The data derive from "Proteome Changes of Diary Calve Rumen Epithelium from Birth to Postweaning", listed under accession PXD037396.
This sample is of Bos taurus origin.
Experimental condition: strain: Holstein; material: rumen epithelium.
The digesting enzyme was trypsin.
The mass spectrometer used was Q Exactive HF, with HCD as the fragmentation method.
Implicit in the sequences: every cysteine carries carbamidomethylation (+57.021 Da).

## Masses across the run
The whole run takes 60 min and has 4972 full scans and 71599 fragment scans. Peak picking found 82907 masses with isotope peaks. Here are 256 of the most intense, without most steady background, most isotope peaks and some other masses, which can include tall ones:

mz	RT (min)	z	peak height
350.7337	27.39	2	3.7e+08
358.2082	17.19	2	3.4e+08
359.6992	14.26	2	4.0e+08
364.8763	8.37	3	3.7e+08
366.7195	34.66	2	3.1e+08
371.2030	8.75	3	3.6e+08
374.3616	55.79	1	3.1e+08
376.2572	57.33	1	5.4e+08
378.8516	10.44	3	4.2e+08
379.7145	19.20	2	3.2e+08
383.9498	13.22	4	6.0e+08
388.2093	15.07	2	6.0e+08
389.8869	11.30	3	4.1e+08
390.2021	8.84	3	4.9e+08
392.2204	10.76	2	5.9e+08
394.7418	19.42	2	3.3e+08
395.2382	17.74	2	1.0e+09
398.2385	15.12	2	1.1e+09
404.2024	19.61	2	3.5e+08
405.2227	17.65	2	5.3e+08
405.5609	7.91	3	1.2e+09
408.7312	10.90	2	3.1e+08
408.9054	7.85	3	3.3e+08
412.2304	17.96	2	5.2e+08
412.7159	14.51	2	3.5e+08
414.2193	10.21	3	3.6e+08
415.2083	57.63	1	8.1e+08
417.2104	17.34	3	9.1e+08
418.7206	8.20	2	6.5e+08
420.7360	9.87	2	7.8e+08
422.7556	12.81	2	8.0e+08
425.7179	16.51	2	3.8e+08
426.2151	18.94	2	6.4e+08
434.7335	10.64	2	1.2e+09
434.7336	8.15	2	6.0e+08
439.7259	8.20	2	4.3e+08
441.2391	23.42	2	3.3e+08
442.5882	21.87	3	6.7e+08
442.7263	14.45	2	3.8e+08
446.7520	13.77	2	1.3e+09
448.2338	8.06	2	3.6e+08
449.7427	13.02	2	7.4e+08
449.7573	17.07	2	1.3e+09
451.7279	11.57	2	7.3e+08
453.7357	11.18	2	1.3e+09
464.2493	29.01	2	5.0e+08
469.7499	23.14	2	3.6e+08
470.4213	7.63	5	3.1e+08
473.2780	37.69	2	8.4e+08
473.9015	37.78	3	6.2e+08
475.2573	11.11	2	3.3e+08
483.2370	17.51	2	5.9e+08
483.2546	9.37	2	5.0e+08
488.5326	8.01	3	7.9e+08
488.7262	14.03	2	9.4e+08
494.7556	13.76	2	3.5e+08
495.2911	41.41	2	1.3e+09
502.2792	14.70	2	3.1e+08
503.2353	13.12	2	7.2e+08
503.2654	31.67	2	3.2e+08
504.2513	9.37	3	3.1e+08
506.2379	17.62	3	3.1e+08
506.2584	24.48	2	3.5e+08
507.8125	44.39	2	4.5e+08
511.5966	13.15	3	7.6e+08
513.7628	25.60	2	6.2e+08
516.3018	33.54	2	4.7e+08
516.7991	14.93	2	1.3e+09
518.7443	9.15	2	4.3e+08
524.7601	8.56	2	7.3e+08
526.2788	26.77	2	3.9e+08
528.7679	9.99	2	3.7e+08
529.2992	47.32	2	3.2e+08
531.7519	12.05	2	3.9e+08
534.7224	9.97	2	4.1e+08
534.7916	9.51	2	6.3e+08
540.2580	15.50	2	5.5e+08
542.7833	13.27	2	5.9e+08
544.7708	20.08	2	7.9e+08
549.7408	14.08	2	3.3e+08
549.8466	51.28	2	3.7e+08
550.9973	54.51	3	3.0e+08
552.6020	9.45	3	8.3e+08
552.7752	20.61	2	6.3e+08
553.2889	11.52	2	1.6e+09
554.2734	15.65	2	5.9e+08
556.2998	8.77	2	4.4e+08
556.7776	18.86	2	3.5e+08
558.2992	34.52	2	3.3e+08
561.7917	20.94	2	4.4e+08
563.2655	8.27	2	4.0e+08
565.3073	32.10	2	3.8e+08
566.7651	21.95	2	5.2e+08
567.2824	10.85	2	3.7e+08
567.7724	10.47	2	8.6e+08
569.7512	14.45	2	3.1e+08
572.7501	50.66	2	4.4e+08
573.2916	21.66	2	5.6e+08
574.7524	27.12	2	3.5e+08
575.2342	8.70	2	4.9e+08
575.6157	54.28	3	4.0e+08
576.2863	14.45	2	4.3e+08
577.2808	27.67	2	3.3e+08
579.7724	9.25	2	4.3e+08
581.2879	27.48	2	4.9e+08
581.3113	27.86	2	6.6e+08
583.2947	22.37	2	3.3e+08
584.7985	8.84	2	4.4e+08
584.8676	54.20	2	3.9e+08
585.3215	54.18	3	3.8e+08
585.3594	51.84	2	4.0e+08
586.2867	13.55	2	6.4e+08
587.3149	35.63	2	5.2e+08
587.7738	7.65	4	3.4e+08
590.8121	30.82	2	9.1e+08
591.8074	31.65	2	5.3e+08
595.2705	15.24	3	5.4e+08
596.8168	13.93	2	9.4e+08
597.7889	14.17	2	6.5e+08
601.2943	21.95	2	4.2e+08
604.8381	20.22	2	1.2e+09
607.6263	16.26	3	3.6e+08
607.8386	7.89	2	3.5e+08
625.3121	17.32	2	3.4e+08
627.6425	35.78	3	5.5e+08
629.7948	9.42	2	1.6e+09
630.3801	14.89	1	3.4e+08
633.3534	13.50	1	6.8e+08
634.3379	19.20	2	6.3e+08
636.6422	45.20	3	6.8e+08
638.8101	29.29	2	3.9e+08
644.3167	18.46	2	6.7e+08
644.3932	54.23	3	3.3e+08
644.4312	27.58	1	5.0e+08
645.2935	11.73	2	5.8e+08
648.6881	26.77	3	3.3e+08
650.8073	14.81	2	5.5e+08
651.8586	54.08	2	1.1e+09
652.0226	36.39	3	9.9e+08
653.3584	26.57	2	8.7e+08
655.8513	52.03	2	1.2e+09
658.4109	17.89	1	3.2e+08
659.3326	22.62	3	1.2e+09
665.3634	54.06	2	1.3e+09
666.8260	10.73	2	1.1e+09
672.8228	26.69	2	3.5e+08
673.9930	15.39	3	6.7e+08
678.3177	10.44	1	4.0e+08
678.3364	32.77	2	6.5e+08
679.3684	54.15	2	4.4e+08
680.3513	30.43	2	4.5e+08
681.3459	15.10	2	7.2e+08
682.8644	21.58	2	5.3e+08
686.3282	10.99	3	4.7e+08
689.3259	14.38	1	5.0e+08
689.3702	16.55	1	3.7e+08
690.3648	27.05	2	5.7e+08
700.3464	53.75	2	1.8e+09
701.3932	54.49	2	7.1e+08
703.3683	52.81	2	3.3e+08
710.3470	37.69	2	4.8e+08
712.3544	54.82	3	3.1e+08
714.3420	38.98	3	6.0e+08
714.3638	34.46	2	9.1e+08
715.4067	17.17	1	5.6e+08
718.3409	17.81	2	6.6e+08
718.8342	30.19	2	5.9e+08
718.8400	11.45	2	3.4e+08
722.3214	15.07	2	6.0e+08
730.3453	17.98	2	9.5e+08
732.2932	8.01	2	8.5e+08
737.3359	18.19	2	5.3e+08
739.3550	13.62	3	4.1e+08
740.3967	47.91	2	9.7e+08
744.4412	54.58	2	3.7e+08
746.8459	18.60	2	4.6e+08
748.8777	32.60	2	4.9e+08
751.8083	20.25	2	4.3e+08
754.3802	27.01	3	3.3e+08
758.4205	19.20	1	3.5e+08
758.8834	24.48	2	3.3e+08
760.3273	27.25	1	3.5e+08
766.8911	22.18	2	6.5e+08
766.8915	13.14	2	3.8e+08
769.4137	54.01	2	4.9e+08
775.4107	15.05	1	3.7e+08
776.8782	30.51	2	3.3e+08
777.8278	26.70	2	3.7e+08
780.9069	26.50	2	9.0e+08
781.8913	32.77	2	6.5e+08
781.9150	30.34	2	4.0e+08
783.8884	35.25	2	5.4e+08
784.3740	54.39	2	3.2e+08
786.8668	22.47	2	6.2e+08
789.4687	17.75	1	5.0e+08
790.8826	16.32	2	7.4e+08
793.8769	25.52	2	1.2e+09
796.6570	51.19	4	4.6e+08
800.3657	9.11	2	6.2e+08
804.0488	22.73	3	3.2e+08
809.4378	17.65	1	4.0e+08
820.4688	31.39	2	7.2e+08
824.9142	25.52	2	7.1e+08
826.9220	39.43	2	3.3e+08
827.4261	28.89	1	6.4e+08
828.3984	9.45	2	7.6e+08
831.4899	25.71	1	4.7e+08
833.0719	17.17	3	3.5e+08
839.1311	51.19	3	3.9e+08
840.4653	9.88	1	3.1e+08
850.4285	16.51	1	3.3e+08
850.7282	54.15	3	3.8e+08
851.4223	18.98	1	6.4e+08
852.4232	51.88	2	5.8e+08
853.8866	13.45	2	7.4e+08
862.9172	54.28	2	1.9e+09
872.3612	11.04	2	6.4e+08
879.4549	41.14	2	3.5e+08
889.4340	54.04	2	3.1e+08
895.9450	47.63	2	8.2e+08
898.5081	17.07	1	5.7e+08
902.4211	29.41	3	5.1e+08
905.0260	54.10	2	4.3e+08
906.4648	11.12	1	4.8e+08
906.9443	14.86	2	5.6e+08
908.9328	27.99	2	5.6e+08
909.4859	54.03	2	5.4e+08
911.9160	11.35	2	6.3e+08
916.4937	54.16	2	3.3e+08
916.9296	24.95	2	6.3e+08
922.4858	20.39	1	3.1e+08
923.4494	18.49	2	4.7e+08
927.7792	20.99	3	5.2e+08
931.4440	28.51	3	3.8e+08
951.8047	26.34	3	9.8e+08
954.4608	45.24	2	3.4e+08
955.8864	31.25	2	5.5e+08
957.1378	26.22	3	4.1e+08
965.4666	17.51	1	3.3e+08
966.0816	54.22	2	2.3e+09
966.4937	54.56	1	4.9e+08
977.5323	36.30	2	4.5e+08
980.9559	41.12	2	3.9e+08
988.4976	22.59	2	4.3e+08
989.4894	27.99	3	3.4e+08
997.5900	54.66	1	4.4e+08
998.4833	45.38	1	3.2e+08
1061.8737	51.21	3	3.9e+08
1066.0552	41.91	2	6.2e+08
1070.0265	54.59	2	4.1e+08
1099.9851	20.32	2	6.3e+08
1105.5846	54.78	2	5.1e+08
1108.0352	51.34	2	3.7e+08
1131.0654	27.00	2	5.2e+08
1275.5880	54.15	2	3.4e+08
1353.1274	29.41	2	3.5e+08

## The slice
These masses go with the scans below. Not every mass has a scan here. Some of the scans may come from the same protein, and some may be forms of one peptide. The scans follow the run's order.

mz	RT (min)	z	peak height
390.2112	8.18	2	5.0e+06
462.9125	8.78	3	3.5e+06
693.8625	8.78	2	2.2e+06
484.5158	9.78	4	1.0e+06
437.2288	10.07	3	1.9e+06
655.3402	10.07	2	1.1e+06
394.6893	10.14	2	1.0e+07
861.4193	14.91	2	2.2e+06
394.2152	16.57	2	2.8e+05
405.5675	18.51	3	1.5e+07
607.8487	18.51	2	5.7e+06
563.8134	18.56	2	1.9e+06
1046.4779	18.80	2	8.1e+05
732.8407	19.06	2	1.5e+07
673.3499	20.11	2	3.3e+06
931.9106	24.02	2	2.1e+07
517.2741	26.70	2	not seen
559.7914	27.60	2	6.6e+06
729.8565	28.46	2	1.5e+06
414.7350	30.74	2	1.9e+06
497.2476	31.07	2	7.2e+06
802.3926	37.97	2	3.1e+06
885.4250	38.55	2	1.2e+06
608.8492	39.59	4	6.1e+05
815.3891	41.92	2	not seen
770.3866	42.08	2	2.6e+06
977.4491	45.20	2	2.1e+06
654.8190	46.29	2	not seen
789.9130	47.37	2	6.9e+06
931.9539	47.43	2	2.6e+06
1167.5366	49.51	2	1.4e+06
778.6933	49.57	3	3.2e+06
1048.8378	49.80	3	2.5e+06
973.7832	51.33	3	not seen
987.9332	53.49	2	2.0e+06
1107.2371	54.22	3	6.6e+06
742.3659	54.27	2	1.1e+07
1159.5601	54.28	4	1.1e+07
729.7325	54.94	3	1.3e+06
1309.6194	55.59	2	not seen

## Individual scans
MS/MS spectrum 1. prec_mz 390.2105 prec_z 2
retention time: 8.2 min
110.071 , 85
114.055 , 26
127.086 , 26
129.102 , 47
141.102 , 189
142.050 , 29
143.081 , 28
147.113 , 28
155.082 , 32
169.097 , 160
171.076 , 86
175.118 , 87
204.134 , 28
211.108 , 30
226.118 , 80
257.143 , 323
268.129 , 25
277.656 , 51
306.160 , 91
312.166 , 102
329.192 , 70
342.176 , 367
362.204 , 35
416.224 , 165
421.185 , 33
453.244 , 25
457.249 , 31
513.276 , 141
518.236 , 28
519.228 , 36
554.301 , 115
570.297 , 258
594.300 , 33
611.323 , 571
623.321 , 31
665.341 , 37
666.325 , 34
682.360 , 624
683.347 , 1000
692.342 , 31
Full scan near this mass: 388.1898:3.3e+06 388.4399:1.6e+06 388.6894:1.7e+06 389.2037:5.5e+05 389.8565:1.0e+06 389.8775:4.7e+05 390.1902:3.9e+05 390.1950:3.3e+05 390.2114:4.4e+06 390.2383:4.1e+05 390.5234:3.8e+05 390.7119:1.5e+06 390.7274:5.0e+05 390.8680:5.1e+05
Possible peptides:
#1 APGPAGGPR | 0.90
#2 PAGPAGGPR | 0.10
The order of two neighbouring residues is in doubt.
Protein: Mediator of RNA polymerase II transcription subunit 30 (MED30, A0A452DI99)
Assigned peaks (first sequence):
  611.323 y7
  141.102 a2
  169.097 b2
  554.301 y6
  312.166 y3-NH3
  175.118 y1
  226.118 b3
  329.192 y3
  277.656 y6++
  594.300 y7-NH3
  457.249 y5

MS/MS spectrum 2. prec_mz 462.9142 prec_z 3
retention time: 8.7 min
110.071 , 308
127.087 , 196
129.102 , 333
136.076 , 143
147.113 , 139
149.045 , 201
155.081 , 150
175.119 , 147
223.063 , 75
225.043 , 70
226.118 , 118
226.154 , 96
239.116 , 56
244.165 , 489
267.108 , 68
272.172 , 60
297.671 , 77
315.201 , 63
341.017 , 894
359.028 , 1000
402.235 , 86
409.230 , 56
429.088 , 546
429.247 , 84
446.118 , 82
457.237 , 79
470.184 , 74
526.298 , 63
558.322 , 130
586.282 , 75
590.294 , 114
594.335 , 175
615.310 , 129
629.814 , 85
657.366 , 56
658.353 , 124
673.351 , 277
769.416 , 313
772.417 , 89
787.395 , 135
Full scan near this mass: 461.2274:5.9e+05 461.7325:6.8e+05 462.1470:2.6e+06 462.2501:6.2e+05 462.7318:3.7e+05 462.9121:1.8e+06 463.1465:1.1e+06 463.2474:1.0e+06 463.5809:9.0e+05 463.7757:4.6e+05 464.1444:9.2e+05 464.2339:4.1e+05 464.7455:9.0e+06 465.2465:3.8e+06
Possible peptides:
#1 KDENKVDGVSAPK | 0.99
Protein: Eukaryotic translation initiation factor 4B (EIF4B, F1MYS7)
Assigned peaks:
  244.165 y2
  129.102 y1-H2O
  673.351 y7
  147.113 y1
  558.322 y6
  615.310 b5
  226.118 b2-H2O
  226.154 y2-H2O
  772.417 y8
  402.235 y4
  629.814 y12++
  457.237 p-NH3+++
  470.184 b4-NH3
  315.201 y3

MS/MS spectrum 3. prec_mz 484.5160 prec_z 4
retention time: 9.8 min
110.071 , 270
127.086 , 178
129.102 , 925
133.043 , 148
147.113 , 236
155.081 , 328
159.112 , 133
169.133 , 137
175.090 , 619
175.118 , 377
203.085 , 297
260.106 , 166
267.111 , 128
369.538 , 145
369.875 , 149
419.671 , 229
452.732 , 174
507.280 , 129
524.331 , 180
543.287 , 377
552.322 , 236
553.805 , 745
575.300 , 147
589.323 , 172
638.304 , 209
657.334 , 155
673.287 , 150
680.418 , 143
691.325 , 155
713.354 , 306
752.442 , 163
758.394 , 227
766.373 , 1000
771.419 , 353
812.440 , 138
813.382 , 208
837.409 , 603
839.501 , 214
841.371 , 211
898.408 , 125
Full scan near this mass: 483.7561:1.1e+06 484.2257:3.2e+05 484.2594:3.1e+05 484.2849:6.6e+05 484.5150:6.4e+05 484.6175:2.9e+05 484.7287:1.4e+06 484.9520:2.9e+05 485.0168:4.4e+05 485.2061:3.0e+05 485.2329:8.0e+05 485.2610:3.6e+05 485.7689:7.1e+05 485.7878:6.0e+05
Possible peptides:
#1 KPLSSSSAAPQ[Deamidated]RPITTHR | 0.55
Protein: Microtubule-associated protein RP/EB family member 1 (MAPRE1, Q3ZBD9), if the peptide is right
Assigned peaks:
  553.805 y9++
  175.118 y1
  110.071 imm H
  758.394 b8
  589.323 y10++
  369.875 y9+++ M+1
  369.538 y9+++
  812.440 b16++

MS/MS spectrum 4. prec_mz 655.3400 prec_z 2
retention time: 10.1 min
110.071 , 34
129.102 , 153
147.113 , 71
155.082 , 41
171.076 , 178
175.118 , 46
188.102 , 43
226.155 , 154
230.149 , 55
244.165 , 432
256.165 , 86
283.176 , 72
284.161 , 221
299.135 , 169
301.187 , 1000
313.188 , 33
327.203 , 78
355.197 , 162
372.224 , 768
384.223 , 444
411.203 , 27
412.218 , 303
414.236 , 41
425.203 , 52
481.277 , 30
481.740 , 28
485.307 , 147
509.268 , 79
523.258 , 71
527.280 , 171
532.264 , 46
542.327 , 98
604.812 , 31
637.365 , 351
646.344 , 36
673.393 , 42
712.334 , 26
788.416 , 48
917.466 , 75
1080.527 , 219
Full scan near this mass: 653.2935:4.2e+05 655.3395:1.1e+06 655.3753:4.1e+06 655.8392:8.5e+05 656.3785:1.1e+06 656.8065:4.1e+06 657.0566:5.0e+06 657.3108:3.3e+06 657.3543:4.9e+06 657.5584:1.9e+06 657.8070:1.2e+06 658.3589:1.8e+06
Possible peptides:
#1 TKYEDEIQKR | 0.90
Protein: Keratin, type II cytoskeletal 8 (KRT8, P05786) (or a close relative)
Assigned peaks:
  1080.527 y8
  917.466 y7
  230.149 b2
  788.416 y6
  175.118 y1
  673.393 y5
  604.812 y9++

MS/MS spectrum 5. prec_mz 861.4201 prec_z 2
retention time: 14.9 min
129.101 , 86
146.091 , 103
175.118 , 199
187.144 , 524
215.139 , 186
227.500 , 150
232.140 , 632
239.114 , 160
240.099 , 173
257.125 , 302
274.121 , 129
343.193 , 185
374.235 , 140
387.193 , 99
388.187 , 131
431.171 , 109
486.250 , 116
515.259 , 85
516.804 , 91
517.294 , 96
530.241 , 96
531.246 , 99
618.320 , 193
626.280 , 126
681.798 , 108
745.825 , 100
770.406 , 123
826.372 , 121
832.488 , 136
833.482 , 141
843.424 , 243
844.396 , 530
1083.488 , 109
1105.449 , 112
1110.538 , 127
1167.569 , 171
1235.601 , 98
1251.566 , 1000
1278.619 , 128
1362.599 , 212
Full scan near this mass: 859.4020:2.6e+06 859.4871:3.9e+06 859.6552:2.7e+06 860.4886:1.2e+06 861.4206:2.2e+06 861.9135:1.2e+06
Possible peptides:
#1 TIQQPAEQCDFKEK | 0.90
Protein: Cathelicidin-4 (CATHL4, P33046)
Assigned peaks:
  1251.566 y10
  187.144 a2
  1362.599 y11-NH3
  215.139 b2
  343.193 b3
  626.280 y10++
  826.372 y6
  1083.488 y8
  681.798 y11-NH3++
  745.825 y12-NH3++
  129.101 y1-H2O

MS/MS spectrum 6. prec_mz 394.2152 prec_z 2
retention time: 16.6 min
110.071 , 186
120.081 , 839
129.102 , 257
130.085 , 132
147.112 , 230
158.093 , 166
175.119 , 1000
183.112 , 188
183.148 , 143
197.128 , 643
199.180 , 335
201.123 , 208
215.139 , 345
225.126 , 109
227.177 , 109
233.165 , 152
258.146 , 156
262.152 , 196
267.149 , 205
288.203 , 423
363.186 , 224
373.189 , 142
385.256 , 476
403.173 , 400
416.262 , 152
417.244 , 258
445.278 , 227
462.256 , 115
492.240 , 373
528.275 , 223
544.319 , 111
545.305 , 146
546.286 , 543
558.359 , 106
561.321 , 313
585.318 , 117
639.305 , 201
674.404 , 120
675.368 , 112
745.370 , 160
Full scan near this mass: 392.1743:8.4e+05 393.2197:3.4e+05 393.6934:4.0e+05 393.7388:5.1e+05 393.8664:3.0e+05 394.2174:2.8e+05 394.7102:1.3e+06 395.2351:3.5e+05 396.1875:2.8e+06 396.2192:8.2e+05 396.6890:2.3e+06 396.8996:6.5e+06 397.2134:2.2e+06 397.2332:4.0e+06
Possible peptides:
#1 AGLGWQR | 0.65
#2 LEEGALR | 0.15
The fragments do not clearly separate these candidates.
Protein: Calcium voltage-gated channel auxiliary subunit alpha2delta 3 (CACNA2D3, A0A3Q1MA75), if the peptide is right
Assigned peaks (first sequence):
  175.119 y1
  546.286 y4
  158.093 y1-NH3

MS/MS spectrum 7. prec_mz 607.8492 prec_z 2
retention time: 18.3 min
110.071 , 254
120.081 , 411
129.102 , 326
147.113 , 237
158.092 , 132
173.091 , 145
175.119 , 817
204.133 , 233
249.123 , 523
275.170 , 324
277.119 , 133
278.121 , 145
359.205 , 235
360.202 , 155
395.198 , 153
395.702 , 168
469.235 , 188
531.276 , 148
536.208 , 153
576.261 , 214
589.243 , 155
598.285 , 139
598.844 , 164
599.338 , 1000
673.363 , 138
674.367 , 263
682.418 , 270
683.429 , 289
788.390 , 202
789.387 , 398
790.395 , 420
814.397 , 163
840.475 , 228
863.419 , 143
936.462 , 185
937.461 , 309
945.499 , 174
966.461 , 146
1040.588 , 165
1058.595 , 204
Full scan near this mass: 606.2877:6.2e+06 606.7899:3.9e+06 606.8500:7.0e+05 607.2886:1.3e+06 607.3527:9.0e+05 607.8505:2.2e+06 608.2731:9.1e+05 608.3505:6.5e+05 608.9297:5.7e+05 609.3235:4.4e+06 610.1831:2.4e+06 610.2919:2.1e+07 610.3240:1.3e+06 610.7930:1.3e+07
Possible peptides:
#1 RIQSNLGALSR | 0.99
Protein: Caveolae-associated protein 3 (CAVIN3, A4FV37)
Assigned peaks:
  599.338 b5
  175.119 y1
  840.475 b8
  1058.595 y10
  945.499 y9
  1040.588 b10
  598.844 p-H2O++
  158.092 y1-NH3

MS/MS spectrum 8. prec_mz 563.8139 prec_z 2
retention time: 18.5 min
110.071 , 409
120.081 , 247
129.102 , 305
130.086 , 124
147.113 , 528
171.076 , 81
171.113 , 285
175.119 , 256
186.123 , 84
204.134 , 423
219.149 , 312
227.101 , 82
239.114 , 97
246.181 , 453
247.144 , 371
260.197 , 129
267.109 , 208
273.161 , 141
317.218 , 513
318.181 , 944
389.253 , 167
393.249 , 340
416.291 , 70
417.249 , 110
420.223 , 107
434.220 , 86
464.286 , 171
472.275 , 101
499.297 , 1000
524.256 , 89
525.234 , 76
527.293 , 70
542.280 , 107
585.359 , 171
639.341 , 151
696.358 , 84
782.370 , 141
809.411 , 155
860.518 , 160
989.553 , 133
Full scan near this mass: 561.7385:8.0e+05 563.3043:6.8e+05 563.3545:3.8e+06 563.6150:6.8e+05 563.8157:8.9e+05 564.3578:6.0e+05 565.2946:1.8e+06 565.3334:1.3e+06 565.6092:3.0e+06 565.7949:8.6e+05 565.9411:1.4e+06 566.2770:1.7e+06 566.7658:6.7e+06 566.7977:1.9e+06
Possible peptides:
#1 HEKFPEVLK | 0.99
Protein: Creatine kinase B-type (CKB, Q5EA61)
Assigned peaks:
  147.113 y1
  110.071 imm H
  129.102 y1-H2O
  120.081 imm F
  267.109 b2
  585.359 y5
  860.518 y7
  989.553 y8
  260.197 y2
  130.086 y1-NH3
  542.280 b4
  239.114 a2
  524.256 b4-H2O
  434.220 b7++

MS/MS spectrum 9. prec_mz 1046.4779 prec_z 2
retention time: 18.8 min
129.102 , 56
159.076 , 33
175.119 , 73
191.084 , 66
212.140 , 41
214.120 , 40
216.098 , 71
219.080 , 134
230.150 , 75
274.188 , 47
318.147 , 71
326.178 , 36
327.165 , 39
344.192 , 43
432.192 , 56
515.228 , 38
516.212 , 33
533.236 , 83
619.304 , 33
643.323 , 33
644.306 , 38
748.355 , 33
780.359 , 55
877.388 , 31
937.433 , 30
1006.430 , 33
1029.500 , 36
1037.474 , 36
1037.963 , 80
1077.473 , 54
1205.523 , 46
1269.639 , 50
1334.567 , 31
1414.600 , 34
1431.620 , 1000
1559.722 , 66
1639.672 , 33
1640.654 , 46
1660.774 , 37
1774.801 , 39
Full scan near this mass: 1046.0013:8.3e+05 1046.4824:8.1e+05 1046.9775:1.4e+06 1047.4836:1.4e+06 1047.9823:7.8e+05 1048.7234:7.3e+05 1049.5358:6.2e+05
Possible peptides:
#1 SMVNTKPEQAEEESEEVR | 0.99
Protein: Hsp90 co-chaperone Cdc37 (CDC37, Q5EAC6)
Assigned peaks:
  1431.620 y12
  219.080 b2
  533.236 b5
  1037.963 p-NH3++
  230.150 int(TK)
  175.119 y1
  318.147 b3
  216.098 int(NT)
  1559.722 y13
  191.084 a2
  432.192 b4
  780.359 y13++
  1077.473 y9
  274.188 y2
  1205.523 y10
  344.192 int(NTK)
  212.140 int(TK-H2O)
  214.120 int(VN)
  1774.801 y15
  515.228 b5-H2O
  644.306 b6-NH3
  1660.774 y14
  1037.474 p-H2O++
  1414.600 y12-NH3
  516.212 b5-NH3
  643.323 b6-H2O
  748.355 y6
  1006.430 y8
  619.304 y5
  877.388 y7
  1334.567 y11
  937.433 y16++

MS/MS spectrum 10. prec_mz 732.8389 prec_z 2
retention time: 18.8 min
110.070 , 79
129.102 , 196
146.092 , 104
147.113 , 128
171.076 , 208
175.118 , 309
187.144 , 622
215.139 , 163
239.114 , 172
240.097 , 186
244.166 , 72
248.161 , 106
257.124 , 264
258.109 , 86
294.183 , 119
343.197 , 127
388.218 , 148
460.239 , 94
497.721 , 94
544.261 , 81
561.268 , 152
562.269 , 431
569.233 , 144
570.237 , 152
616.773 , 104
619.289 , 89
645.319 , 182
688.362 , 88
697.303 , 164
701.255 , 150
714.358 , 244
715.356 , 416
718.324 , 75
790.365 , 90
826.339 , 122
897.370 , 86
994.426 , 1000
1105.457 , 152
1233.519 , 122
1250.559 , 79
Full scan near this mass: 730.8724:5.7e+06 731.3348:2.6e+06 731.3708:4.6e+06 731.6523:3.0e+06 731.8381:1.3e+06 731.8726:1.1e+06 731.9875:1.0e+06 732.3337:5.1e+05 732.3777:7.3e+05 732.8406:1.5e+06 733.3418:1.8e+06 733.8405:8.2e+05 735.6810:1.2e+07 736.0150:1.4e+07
Relative to scan 5, this peptide measures about 257.16 Da lighter. The peaks in common include scan 5's b2 and b3. Moved by the same mass: scan 5's y8 to 826.339 (y6 here), y10 to 994.426 (y8 here).
Possible peptides:
#1 TIQQPAEQCDFK | 0.99
Protein: Cathelicidin-4 (CATHL4, P33046)
Assigned peaks:
  994.426 y8
  187.144 a2
  257.124 int(QQ)
  129.102 y1-H2O
  240.097 int(EQ-H2O)
  697.303 y5
  215.139 b2
  1105.457 y9-NH3
  701.255 int(PAEQCD)
  569.233 y4
  147.113 y1
  343.197 b3
  1233.519 y10-NH3
  826.339 y6
  294.183 y2
  616.773 y10-H2O++
  497.721 y8++
  258.109 int(EQ)
  897.370 y7
  1250.559 y10

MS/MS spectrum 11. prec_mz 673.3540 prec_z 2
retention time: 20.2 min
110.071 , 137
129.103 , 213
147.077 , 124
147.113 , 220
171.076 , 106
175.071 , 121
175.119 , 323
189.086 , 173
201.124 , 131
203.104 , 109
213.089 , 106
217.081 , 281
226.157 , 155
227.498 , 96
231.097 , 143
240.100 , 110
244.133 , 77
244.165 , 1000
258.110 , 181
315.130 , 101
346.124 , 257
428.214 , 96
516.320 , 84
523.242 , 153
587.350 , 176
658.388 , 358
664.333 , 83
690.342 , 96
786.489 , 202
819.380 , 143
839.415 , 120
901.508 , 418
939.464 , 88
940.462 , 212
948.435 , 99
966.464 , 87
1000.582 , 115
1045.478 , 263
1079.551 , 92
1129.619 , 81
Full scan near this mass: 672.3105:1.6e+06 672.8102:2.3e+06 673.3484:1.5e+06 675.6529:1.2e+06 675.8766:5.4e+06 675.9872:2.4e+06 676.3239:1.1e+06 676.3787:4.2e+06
Possible peptides:
#1 SEEVDKAAEVIR | 0.99
Protein: D-beta-hydroxybutyrate dehydrogenase, mitochondrial (BDH1, Q02337)
Assigned peaks:
  901.508 y8
  658.388 y6
  175.119 y1
  217.081 b2
  346.124 b3
  786.489 y7
  587.350 y5
  189.086 a2
  1000.582 y9
  1129.619 y10

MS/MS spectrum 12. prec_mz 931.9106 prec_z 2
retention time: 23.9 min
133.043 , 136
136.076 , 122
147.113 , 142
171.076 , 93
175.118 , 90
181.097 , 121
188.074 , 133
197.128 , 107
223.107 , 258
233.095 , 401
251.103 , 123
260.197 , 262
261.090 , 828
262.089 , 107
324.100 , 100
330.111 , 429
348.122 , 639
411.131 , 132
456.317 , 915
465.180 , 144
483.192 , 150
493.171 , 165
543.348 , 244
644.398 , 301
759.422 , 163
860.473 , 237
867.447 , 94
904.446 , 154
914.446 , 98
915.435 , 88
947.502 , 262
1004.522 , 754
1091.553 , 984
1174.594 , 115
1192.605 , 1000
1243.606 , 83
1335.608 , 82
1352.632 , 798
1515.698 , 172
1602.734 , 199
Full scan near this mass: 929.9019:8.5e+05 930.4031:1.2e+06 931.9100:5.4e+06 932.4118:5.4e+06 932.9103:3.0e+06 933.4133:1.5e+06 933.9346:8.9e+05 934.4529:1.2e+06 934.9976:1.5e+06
Possible peptides:
#1 MESYCTSGSTDTSPVIK | 0.99
Protein: D-beta-hydroxybutyrate dehydrogenase, mitochondrial (BDH1, Q02337)
Assigned peaks:
  1192.605 y12
  1091.553 y11
  456.317 y4
  261.090 b2
  1352.632 y13
  1004.522 y10
  348.122 b3
  330.111 b3-H2O
  233.095 a2
  644.398 y6
  260.197 y2
  947.502 y9
  223.107 int(SY-CO)
  543.348 y5
  860.473 y8
  1602.734 y15
  1515.698 y14
  493.171 b4-H2O
  759.422 y7
  147.113 y1
  133.043 imm C(cam)
  411.131 int(SYC)
  251.103 int(SY)
  136.076 imm Y
  1174.594 y12-H2O
  197.128 int(PV)
  324.100 int(YC)
  1335.608 y13-NH3

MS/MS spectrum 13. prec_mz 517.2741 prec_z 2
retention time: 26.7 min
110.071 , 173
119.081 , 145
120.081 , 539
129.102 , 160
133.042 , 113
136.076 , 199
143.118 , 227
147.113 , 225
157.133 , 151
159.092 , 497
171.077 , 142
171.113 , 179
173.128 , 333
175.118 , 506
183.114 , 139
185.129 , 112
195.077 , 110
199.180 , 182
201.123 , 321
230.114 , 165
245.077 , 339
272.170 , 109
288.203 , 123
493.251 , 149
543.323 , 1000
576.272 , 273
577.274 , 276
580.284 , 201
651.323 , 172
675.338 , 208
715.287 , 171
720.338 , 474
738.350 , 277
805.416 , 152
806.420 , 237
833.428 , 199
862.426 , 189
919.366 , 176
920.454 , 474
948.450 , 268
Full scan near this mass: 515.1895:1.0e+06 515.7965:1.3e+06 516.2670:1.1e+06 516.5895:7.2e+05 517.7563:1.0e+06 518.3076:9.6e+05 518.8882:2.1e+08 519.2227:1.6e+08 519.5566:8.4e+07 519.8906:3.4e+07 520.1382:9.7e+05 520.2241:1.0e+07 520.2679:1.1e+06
Possible peptides:
#1 EDFVPVTAR | 0.75
Protein: Small integral membrane protein 26 (A0A3Q1M7N8), if the peptide is right
Assigned peaks:
  543.323 y5
  120.081 imm F
  175.118 y1
  245.077 b2
  272.170 y5++

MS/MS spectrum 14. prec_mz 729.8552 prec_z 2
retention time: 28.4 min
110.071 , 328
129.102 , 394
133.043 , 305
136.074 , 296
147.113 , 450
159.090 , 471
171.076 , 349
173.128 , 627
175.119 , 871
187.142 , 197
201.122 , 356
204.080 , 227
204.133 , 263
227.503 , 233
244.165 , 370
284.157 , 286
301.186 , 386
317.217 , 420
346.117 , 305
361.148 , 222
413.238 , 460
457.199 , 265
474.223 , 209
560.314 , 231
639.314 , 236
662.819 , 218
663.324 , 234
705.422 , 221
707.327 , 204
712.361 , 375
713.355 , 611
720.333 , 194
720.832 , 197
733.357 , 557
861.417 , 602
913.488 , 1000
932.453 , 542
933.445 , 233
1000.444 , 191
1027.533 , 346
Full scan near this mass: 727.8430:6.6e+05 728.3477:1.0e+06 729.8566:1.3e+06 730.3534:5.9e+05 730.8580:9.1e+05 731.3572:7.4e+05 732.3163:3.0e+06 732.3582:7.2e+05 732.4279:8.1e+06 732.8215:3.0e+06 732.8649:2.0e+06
Possible peptides:
#1 SICANPGQAWVQK | 0.90
Protein: Regakine-1 (P82943)
Assigned peaks:
  913.488 y8
  173.128 a2
  159.090 imm W
  147.113 y1
  129.102 y1-H2O
  201.122 b2
  1027.533 y9
  133.043 imm C(cam)
  346.117 int(CAN)
  560.314 y4
  361.148 b3

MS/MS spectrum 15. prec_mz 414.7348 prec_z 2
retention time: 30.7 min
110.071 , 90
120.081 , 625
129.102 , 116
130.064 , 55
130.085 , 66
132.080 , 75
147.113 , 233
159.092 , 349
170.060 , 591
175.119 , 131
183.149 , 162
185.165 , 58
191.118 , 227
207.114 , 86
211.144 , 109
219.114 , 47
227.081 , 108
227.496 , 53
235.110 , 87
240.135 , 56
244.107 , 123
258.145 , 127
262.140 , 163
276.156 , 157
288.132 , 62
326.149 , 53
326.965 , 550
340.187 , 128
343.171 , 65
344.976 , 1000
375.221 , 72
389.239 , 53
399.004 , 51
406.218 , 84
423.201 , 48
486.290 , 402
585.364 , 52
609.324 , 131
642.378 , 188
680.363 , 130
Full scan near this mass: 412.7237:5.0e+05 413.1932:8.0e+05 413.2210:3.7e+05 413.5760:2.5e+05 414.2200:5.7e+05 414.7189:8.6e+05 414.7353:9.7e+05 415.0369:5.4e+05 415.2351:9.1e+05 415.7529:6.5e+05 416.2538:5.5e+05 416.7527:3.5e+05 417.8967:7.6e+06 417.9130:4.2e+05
Possible peptides:
#1 WGVPIEK | 0.99
Protein: DNA topoisomerase I (TOP1, A0AAA9TV68)
Assigned peaks:
  486.290 y4
  159.092 imm W
  147.113 y1
  642.378 y6
  276.156 y2
  340.187 int(PIE)
  258.145 y2-H2O
  244.107 b2
  129.102 y1-H2O
  406.218 p-NH3++
  130.085 y1-NH3
  343.171 b3
  389.239 y3
  585.364 y5

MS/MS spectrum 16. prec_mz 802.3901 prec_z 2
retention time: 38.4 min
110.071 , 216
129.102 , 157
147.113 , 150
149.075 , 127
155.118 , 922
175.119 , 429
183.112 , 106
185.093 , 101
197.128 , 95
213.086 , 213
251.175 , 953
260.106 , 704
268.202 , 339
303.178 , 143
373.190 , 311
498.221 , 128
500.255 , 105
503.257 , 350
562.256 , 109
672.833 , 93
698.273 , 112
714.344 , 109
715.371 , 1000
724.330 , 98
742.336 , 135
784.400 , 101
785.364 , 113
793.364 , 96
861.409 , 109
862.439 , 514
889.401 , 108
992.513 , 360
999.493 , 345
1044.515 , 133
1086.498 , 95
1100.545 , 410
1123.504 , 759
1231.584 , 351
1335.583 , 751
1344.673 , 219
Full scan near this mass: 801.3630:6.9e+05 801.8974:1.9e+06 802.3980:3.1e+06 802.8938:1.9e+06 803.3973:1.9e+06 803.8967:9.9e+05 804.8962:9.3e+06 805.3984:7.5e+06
Possible peptides:
#1 MQIMTHFPGAISDR | 0.99
Protein: D-beta-hydroxybutyrate dehydrogenase, mitochondrial (BDH1, Q02337)
Assigned peaks:
  715.371 y7
  260.106 b2
  862.439 y8
  175.119 y1
  1100.545 y10
  1231.584 y11
  999.493 y9
  373.190 b3
  1344.673 y12
  110.071 imm H
  742.336 b6
  861.409 a7
  714.344 a6
  889.401 b7
  500.255 y9++
  724.330 b6-H2O
  672.833 y12++

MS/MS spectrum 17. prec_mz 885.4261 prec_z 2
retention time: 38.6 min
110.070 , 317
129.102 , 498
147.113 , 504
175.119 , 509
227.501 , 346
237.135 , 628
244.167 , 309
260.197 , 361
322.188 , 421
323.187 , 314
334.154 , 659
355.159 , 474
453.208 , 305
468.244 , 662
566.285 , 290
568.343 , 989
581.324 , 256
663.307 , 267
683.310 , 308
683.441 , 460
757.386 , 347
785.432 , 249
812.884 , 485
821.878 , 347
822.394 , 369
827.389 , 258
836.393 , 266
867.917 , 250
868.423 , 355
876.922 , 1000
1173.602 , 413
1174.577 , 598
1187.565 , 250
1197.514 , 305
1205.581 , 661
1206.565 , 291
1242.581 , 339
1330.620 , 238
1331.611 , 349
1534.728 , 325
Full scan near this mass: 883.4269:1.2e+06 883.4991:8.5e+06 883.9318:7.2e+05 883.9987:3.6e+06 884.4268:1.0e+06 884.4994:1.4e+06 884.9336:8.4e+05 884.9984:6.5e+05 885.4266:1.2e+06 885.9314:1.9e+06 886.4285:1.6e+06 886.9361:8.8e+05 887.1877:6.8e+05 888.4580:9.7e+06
Possible peptides: unassigned

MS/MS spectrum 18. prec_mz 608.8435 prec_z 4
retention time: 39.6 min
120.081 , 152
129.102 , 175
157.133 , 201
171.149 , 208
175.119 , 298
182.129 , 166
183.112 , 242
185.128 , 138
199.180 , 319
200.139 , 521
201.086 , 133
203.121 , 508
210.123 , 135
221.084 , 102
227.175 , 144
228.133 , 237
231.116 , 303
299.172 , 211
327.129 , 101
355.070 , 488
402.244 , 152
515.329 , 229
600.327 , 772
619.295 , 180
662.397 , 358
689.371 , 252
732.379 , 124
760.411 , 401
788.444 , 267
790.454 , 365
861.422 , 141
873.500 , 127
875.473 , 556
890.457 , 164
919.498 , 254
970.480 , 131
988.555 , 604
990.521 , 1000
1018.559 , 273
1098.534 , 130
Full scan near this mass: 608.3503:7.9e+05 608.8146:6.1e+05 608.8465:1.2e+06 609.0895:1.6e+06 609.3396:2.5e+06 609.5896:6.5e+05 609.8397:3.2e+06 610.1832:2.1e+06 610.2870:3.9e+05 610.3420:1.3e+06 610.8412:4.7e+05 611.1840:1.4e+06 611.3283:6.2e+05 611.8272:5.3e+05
Possible peptides:
#1 IANLLKPDKEIVQEGDHMIIR | 0.90
Protein: Retinol-binding protein 1 (RBP1, P02694)
Assigned peaks:
  175.119 y1
  299.172 b3
  157.133 a2
  890.457 y15++
  185.128 b2
  970.480 y8
  1098.534 y9

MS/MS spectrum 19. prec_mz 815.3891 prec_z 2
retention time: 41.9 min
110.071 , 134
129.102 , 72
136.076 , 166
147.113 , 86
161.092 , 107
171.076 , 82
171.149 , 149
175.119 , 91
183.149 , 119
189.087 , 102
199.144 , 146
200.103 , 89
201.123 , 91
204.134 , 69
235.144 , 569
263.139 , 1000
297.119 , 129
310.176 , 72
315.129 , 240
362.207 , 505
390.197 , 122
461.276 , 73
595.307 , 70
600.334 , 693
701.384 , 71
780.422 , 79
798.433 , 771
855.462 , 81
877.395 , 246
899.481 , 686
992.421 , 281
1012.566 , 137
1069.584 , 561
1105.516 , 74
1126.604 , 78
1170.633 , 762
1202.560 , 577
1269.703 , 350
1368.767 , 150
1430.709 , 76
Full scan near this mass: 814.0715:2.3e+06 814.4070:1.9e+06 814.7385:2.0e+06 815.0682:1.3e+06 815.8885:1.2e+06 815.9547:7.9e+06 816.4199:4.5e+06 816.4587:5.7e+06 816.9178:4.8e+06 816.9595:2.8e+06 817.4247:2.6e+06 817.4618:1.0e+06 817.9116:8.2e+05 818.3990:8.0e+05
Possible peptides:
#1 QADIPIN[Deamidated]GWAVECR | 0.99
Protein: Propionyl-CoA carboxylase alpha chain, mitochondrial (PCCA, A4FV90)
Assigned peaks:
  1202.560 y10
  992.421 y8
  877.395 y7
  315.129 b3
  297.119 b3-H2O
  175.119 y1
  200.103 b2
  1105.516 y9

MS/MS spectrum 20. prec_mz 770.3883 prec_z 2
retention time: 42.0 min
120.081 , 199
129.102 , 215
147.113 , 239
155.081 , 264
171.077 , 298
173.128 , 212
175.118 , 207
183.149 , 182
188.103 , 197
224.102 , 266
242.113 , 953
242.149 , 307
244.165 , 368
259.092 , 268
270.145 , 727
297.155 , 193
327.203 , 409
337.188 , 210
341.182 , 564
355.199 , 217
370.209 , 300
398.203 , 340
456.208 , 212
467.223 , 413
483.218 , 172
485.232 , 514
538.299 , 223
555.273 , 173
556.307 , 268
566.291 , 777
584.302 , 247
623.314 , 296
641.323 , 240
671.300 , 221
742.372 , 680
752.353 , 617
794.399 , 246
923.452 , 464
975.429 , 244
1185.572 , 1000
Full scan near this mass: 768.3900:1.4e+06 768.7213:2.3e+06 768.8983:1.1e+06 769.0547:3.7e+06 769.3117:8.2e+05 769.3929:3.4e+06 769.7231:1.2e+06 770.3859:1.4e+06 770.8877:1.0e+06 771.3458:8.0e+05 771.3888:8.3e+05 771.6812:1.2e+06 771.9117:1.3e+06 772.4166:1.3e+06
Possible peptides:
#1 PGSLPLNAEACWPK | 0.90
Protein: Hydroxymethylglutaryl-CoA synthase (HMGCS1, F6RJG0)
Assigned peaks:
  1185.572 y10
  242.113 b3
  327.203 a4
  244.165 y2
  224.102 b3-H2O
  155.081 b2
  975.429 y8
  641.323 y11-NH3++
  147.113 y1
  355.199 b4
  129.102 y1-H2O
  337.188 b4-H2O

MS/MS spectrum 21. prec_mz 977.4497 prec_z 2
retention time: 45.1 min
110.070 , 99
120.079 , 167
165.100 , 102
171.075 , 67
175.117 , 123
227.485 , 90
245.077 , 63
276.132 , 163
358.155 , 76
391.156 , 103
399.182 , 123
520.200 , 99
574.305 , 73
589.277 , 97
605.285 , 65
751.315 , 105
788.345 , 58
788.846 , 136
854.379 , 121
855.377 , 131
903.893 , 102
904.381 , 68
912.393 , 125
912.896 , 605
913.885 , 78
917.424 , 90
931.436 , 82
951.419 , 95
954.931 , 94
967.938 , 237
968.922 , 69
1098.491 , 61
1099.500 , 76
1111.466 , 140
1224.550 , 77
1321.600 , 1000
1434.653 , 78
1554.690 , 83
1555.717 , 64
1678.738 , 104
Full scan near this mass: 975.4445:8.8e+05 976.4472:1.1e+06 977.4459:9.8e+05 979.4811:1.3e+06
Possible peptides:
#1 FQDELPLCSLSSSDEAR | 0.99
Protein: UEV and lactate/malate dehyrogenase domains (UEVLD, A0A3Q1MK61)
Assigned peaks:
  1321.600 y12
  120.079 imm F
  276.132 b2
  1111.466 y10
  175.117 y1
  751.315 y7
  1678.738 y15
  391.156 b3
  903.893 y16++
  520.200 b4
  951.419 y9
  1434.653 y13
  1224.550 y11
  968.922 p-NH3++
  245.077 int(DE)

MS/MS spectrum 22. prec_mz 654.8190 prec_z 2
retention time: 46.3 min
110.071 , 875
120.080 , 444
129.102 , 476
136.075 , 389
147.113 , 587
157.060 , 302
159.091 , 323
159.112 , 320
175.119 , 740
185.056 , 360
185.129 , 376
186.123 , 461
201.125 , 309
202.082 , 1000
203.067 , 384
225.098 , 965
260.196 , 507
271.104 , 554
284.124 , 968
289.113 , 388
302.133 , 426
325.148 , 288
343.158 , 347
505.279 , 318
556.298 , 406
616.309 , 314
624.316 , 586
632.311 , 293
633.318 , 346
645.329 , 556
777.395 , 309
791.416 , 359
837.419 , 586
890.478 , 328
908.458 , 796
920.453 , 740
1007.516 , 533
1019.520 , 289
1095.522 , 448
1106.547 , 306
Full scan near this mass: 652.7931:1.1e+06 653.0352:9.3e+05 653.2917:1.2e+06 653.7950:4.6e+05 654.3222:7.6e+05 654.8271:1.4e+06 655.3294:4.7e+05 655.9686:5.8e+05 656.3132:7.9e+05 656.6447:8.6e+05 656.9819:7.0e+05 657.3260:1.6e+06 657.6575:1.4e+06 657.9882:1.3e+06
Possible peptides:
#1 SNSVEMDWVLK via the M+1 peak | 0.90
Protein: Heterogeneous nuclear ribonucleoprotein H2 (HNRNPH2, Q3SZF3)
Assigned peaks:
  202.082 b2
  920.453 y7
  147.113 y1
  271.104 b3-H2O
  260.196 y2
  129.102 y1-H2O
  289.113 b3
  185.056 b2-NH3
  791.416 y6
  159.091 imm W
  1106.547 y9
  1019.520 y8

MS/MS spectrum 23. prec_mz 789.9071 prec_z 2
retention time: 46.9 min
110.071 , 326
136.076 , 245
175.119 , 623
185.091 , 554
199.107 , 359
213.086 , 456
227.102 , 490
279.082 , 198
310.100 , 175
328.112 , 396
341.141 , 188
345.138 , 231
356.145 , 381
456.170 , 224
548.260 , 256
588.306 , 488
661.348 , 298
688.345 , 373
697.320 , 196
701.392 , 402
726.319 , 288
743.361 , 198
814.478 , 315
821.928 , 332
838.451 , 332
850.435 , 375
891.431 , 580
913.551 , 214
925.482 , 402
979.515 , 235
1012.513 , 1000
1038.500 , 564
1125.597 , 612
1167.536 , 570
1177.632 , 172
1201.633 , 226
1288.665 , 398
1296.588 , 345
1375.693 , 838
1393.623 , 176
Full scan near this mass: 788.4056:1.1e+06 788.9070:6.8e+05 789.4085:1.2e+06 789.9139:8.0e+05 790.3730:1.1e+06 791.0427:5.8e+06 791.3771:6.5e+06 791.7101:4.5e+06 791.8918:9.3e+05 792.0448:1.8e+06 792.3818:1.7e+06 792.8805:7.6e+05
Possible peptides: unknown

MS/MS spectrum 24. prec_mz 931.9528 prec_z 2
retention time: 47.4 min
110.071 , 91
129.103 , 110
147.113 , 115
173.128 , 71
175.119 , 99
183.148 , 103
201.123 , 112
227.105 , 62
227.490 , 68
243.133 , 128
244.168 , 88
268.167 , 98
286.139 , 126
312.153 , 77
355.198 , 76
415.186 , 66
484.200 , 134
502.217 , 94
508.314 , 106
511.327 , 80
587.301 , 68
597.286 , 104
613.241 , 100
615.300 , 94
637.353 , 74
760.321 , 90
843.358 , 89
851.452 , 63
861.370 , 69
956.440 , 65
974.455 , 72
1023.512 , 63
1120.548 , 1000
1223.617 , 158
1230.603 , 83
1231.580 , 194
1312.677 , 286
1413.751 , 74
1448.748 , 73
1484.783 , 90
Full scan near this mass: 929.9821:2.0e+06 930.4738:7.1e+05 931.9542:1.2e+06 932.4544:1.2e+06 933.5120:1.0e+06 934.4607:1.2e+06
Possible peptides:
#1 GDLESLQPGDDVEFTIK | 0.99
Protein: Cold shock domain-containing protein E1 (CSDE1, A0A3Q1ML77)
Assigned peaks:
  1120.548 y10
  1231.580 y11-NH3
  484.200 b5-H2O
  243.133 int(LE)
  286.139 b3
  147.113 y1
  201.123 int(SL)
  129.103 y1-H2O
  508.314 y4
  597.286 b6-H2O
  502.217 b5
  615.300 b6
  1230.603 y11-H2O
  637.353 y5
  1448.748 y13
  173.128 int(SL-CO)
  587.301 a6
  415.186 b4
  851.452 y7
  1023.512 y9

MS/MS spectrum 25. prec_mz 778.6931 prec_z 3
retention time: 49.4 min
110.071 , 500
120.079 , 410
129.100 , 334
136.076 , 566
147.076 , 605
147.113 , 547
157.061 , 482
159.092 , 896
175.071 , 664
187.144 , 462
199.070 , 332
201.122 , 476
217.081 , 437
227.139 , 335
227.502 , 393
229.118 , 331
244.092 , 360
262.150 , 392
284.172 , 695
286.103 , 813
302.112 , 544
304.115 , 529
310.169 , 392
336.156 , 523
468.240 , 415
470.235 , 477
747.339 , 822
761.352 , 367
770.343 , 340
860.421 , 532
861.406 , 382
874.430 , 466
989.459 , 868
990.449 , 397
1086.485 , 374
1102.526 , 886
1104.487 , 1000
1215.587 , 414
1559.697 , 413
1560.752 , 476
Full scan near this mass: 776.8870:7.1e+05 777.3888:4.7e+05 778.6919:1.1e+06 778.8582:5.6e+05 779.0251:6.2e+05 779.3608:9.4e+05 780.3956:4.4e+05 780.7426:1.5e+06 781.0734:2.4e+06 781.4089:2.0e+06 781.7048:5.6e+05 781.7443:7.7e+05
Possible peptides:
#1 SSEADWVTDQLNQINYADHK | 0.90
Protein: Complement factor B (CFB, P81187)
Assigned peaks:
  159.092 imm W
  1102.526 y9
  747.339 y6
  286.103 b3-H2O
  284.172 y2
  175.071 b2
  147.076 a2
  136.076 imm Y
  147.113 y1
  302.112 int(DW)
  860.421 y7
  304.115 b3
  110.071 imm H
  157.061 b2-H2O
  470.235 y4
  201.122 int(VT)
  217.081 int(SE)
  244.092 int(DQ)
  199.070 int(SE-H2O)

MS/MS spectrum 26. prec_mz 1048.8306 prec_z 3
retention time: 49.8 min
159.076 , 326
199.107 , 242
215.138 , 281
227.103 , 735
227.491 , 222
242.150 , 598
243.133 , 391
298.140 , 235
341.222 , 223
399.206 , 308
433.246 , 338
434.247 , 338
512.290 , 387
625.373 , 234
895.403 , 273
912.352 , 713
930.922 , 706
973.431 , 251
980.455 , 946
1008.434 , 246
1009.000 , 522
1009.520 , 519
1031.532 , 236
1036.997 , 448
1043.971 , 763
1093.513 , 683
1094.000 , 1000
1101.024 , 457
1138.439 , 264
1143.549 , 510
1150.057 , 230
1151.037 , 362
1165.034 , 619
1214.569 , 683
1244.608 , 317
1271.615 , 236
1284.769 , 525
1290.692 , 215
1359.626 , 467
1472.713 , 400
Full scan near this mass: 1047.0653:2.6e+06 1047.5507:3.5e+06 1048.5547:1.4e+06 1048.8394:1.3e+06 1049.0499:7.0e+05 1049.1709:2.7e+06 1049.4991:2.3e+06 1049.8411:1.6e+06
Possible peptides:
#1 LEPEPPQDTEEDPGRPGAAEAAAVLQVESAA | 0.60
Protein: Caveolae-associated protein 3 (CAVIN3, A4FV37), if the peptide is right
Assigned peaks:
  1094.000 b21++
  1214.569 b24++
  1165.034 b23++
  243.133 b2
  215.138 a2

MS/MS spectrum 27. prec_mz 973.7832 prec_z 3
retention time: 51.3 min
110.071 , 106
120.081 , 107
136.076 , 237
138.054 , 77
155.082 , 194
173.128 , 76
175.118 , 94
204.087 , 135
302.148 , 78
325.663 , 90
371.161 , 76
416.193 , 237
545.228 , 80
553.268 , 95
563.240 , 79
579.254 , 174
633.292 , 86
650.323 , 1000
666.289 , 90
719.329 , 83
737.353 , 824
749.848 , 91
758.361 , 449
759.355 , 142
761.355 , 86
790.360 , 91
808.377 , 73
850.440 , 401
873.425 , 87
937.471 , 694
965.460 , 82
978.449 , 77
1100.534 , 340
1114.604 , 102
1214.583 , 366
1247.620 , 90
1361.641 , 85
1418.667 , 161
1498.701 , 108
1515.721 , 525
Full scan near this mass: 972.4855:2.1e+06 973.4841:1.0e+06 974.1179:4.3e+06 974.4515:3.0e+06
Possible peptides:
#1 TTSGYAGGLTSSYGTPGFNYSLSPGSFSR | 0.90
Protein: Keratin, type II cytoskeletal 8 (KRT8, P05786) (or a close relative)
Assigned peaks:
  650.323 y6
  737.353 y7
  937.471 y9
  1515.721 y14
  758.361 y14++
  850.440 y8
  1214.583 y11
  1100.534 y10
  416.193 int(PGFN)
  136.076 imm Y
  155.082 int(PG)
  579.254 int(PGFNY)
  1418.667 y13
  1498.701 y14-NH3
  120.081 imm F
  553.268 y5
  175.118 y1
  749.848 y14-NH3++
  790.360 b9-H2O
  325.663 y6++
  666.289 int(PGFNYS)
  633.292 y6-NH3
  1361.641 y12
  563.240 b6-H2O
  302.148 int(PGF)
  978.449 b11-H2O
  808.377 b9

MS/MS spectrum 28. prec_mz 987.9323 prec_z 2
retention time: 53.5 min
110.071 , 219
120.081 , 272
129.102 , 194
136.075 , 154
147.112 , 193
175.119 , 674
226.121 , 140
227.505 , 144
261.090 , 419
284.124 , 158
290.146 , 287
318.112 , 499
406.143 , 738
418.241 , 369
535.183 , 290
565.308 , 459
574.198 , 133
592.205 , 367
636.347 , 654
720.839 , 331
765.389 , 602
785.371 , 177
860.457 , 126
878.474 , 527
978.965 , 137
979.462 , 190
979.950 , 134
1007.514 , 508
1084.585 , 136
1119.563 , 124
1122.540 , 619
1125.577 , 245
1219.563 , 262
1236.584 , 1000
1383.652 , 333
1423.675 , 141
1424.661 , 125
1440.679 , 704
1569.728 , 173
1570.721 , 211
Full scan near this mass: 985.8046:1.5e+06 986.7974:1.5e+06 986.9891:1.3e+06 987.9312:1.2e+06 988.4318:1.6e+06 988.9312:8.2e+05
Possible peptides:
#1 [Gln->pyro-Glu]-QYMEGFNDELEAFKDR | 0.99
Protein: Hsp90 co-chaperone Cdc37 (CDC37, Q5EAC6)
Assigned peaks:
  1236.584 y10
  406.143 b3
  1440.679 y12
  175.119 y1
  636.347 y5
  1122.540 y9
  765.389 y6
  878.474 y7
  1007.514 y8
  318.112 int(MEG)
  565.308 y4
  261.090 int(ME)
  418.241 y3
  592.205 b5
  1383.652 y11
  720.839 y12++
  535.183 b4
  290.146 y2
  120.081 imm F
  1219.563 y10-NH3
  1570.721 y13 M+1
  785.371 y13++
  1569.728 y13
  136.075 imm Y
  574.198 b5-H2O
  860.457 y7-H2O

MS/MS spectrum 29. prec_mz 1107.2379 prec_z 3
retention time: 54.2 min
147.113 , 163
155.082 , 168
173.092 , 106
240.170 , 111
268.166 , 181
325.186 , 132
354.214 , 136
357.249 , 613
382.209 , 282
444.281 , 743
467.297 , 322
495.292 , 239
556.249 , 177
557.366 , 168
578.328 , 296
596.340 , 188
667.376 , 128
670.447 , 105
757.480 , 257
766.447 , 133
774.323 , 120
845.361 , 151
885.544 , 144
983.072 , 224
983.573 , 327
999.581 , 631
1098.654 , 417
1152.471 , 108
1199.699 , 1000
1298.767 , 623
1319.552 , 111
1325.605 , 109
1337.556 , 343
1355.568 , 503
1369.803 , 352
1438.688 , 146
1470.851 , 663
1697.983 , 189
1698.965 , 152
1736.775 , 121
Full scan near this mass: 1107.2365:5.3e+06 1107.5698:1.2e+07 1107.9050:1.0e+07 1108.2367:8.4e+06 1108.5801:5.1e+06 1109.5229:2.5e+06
Possible peptides:
#1 GGLGTGMSMAGSYGGAPGLGGITAVTVNQSLLSPLK | 0.90
Protein: Keratin, type II cytoskeletal 8 (KRT8, P05786) (or a close relative)
Assigned peaks:
  1199.699 y11
  444.281 y4
  1470.851 y14
  999.581 y9
  1298.767 y12
  357.249 y3
  1355.568 b16
  1098.654 y10
  1369.803 y13
  1337.556 b16-H2O
  983.573 y20++ M+1
  382.209 int(PGLGG)
  757.480 y7
  495.292 int(PGLGGI)
  983.072 y20++
  1697.983 y17
  268.166 int(PGL)
  556.249 b7-H2O
  155.082 int(PG)
  557.366 y5
  147.113 y1
  845.361 b10-H2O
  885.544 y8
  325.186 int(PGLG)
  1736.775 b21
  774.323 b9-H2O
  1152.471 b13-H2O
  173.092 int(TA)
  670.447 y6

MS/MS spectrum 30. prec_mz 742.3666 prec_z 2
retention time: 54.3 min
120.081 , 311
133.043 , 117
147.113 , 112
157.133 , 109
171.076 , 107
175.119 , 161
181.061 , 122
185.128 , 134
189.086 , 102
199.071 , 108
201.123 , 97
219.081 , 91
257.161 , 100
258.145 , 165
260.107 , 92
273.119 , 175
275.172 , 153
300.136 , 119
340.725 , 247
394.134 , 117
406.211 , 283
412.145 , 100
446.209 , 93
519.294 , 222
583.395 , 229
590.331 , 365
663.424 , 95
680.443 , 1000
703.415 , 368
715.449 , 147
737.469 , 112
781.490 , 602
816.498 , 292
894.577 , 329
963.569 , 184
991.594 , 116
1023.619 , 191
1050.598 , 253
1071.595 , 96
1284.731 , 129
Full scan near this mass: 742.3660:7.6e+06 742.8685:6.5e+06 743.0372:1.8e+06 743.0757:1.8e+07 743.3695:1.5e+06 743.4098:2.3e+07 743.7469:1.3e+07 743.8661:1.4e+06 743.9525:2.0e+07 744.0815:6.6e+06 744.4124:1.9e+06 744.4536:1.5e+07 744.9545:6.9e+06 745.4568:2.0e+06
Possible peptides:
#1 ESGCSFLLALMQK | 0.99
Protein: Calpain-1 catalytic subunit (CAPN1, Q27970)
Assigned peaks:
  703.415 y6
  590.331 y5
  120.081 imm F
  816.498 y7
  406.211 y3
  1050.598 y9
  519.294 y4
  963.569 y8
  258.145 y2-NH3
  275.172 y2
  133.043 imm C(cam)
  147.113 y1
  199.071 b2-H2O
  189.086 a2
  257.161 y2-H2O

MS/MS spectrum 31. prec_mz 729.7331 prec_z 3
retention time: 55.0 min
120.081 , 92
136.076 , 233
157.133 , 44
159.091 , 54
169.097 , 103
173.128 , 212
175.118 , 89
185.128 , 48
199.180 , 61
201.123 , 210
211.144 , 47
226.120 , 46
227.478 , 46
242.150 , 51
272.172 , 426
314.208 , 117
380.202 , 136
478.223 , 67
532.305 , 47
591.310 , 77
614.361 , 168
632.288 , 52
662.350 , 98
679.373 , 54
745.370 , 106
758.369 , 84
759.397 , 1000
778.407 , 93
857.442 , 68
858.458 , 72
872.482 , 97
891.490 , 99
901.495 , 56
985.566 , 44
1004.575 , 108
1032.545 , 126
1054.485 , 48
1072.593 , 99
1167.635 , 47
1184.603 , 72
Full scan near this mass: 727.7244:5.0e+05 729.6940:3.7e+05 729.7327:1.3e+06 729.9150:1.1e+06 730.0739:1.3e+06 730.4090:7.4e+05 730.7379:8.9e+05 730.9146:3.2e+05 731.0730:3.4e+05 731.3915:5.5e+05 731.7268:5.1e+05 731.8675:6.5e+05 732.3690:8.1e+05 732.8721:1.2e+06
Possible peptides:
#1 IAGLCMVLTGVSLLPAISSER | 0.99
Protein: Mas-related G-protein coupled receptor member F (MRGPRF, Q17QL0)
Assigned peaks:
  759.397 y7
  173.128 int(SL-CO)
  201.123 int(SL)
  380.202 y7++
  314.208 int(VLT)
  745.370 b7
  169.097 int(PA)
  1072.593 y10
  662.350 y6
  872.482 y8
  175.118 y1
  591.310 y5
  1184.603 b12-H2O
  858.458 b8
  478.223 y4
  242.150 b3
  185.128 b2
  211.144 int(LP)
  985.566 y9
  157.133 a2

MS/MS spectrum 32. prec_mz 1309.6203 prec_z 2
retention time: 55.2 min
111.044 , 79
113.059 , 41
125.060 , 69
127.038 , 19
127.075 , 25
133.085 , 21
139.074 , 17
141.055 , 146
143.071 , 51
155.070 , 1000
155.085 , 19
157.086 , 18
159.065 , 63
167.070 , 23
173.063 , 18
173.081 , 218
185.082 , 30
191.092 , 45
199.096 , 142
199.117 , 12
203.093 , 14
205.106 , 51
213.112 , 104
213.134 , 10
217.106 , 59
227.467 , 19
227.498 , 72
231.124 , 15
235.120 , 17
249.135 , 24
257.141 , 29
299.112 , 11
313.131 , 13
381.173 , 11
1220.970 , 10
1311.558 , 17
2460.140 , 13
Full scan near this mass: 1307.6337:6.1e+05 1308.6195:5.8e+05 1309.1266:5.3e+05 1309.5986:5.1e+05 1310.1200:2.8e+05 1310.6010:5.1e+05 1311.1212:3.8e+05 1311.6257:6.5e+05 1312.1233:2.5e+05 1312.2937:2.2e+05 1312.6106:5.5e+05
Possible peptides: no reliable match

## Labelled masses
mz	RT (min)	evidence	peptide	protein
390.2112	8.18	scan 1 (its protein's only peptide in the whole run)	APGPAGGPR	MED30 (rests on one peptide)
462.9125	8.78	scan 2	KDENKVDGVSAPK	EIF4B
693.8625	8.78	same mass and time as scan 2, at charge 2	KDENKVDGVSAPK	EIF4B
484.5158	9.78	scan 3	KPLSSSSAAPQ[Deamidated]RPITTHR (uncertain)	MAPRE1, if the peptide is right
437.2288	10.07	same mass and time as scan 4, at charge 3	TKYEDEIQKR	KRT8 (or a close relative)
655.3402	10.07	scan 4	TKYEDEIQKR	KRT8 (or a close relative)
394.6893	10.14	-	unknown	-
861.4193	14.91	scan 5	TIQQPAEQCDFKEK	CATHL4
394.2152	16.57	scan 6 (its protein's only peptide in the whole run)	AGLGWQR (uncertain)	CACNA2D3, if the peptide is right (rests on one peptide)
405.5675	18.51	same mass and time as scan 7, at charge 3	RIQSNLGALSR	CAVIN3
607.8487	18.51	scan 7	RIQSNLGALSR	CAVIN3
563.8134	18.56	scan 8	HEKFPEVLK	CKB
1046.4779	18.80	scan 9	SMVNTKPEQAEEESEEVR	CDC37
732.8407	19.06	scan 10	TIQQPAEQCDFK	CATHL4
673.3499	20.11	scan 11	SEEVDKAAEVIR	BDH1
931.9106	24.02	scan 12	MESYCTSGSTDTSPVIK	BDH1
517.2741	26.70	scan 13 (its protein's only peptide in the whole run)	EDFVPVTAR (uncertain)	Small integral membrane protein 26 (A0A3Q1M7N8), if the peptide is right (rests on one peptide)
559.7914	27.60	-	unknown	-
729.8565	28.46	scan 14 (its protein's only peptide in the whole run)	SICANPGQAWVQK	Regakine-1 (P82943) (rests on one peptide)
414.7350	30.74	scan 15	WGVPIEK	TOP1
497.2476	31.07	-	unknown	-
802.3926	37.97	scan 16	MQIMTHFPGAISDR	BDH1
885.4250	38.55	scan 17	unknown	-
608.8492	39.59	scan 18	IANLLKPDKEIVQEGDHMIIR	RBP1
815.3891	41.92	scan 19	QADIPIN[Deamidated]GWAVECR	PCCA
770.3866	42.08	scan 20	PGSLPLNAEACWPK	HMGCS1
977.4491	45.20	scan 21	FQDELPLCSLSSSDEAR	UEVLD
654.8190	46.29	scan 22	SNSVEMDWVLK via the M+1 peak	HNRNPH2
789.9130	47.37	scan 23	unknown	-
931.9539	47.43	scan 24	GDLESLQPGDDVEFTIK	CSDE1
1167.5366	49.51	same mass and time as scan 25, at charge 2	SSEADWVTDQLNQINYADHK	CFB
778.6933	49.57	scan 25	SSEADWVTDQLNQINYADHK	CFB
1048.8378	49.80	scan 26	LEPEPPQDTEEDPGRPGAAEAAAVLQVESAA (uncertain)	CAVIN3, if the peptide is right
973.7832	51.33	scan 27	TTSGYAGGLTSSYGTPGFNYSLSPGSFSR	KRT8 (or a close relative)
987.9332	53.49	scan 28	[Gln->pyro-Glu]-QYMEGFNDELEAFKDR	CDC37
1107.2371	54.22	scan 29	GGLGTGMSMAGSYGGAPGLGGITAVTVNQSLLSPLK	KRT8 (or a close relative)
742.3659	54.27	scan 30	ESGCSFLLALMQK	CAPN1
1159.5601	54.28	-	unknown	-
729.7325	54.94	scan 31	IAGLCMVLTGVSLLPAISSER	MRGPRF
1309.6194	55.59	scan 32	unknown	-

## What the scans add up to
- Scans 4, 27 and 29: 3 peptides of Keratin, type II cytoskeletal 8 (KRT8, P05786). These scans cover residues 49-84, 184-193 and 422-450 of its 478 residues.
- Scans 5 and 10: 2 peptides of Cathelicidin-4 (CATHL4, P33046). These scans cover residues 88-101 of its 144 residues.
- Scans 9 and 28: 2 peptides of Hsp90 co-chaperone Cdc37 (CDC37, Q5EAC6). These scans cover residues 129-146 and 249-264 of its 380 residues.
- Scans 11, 12 and 16: 3 peptides of D-beta-hydroxybutyrate dehydrogenase, mitochondrial (BDH1, Q02337). These scans cover residues 117-128, 285-301 and 327-340 of its 344 residues.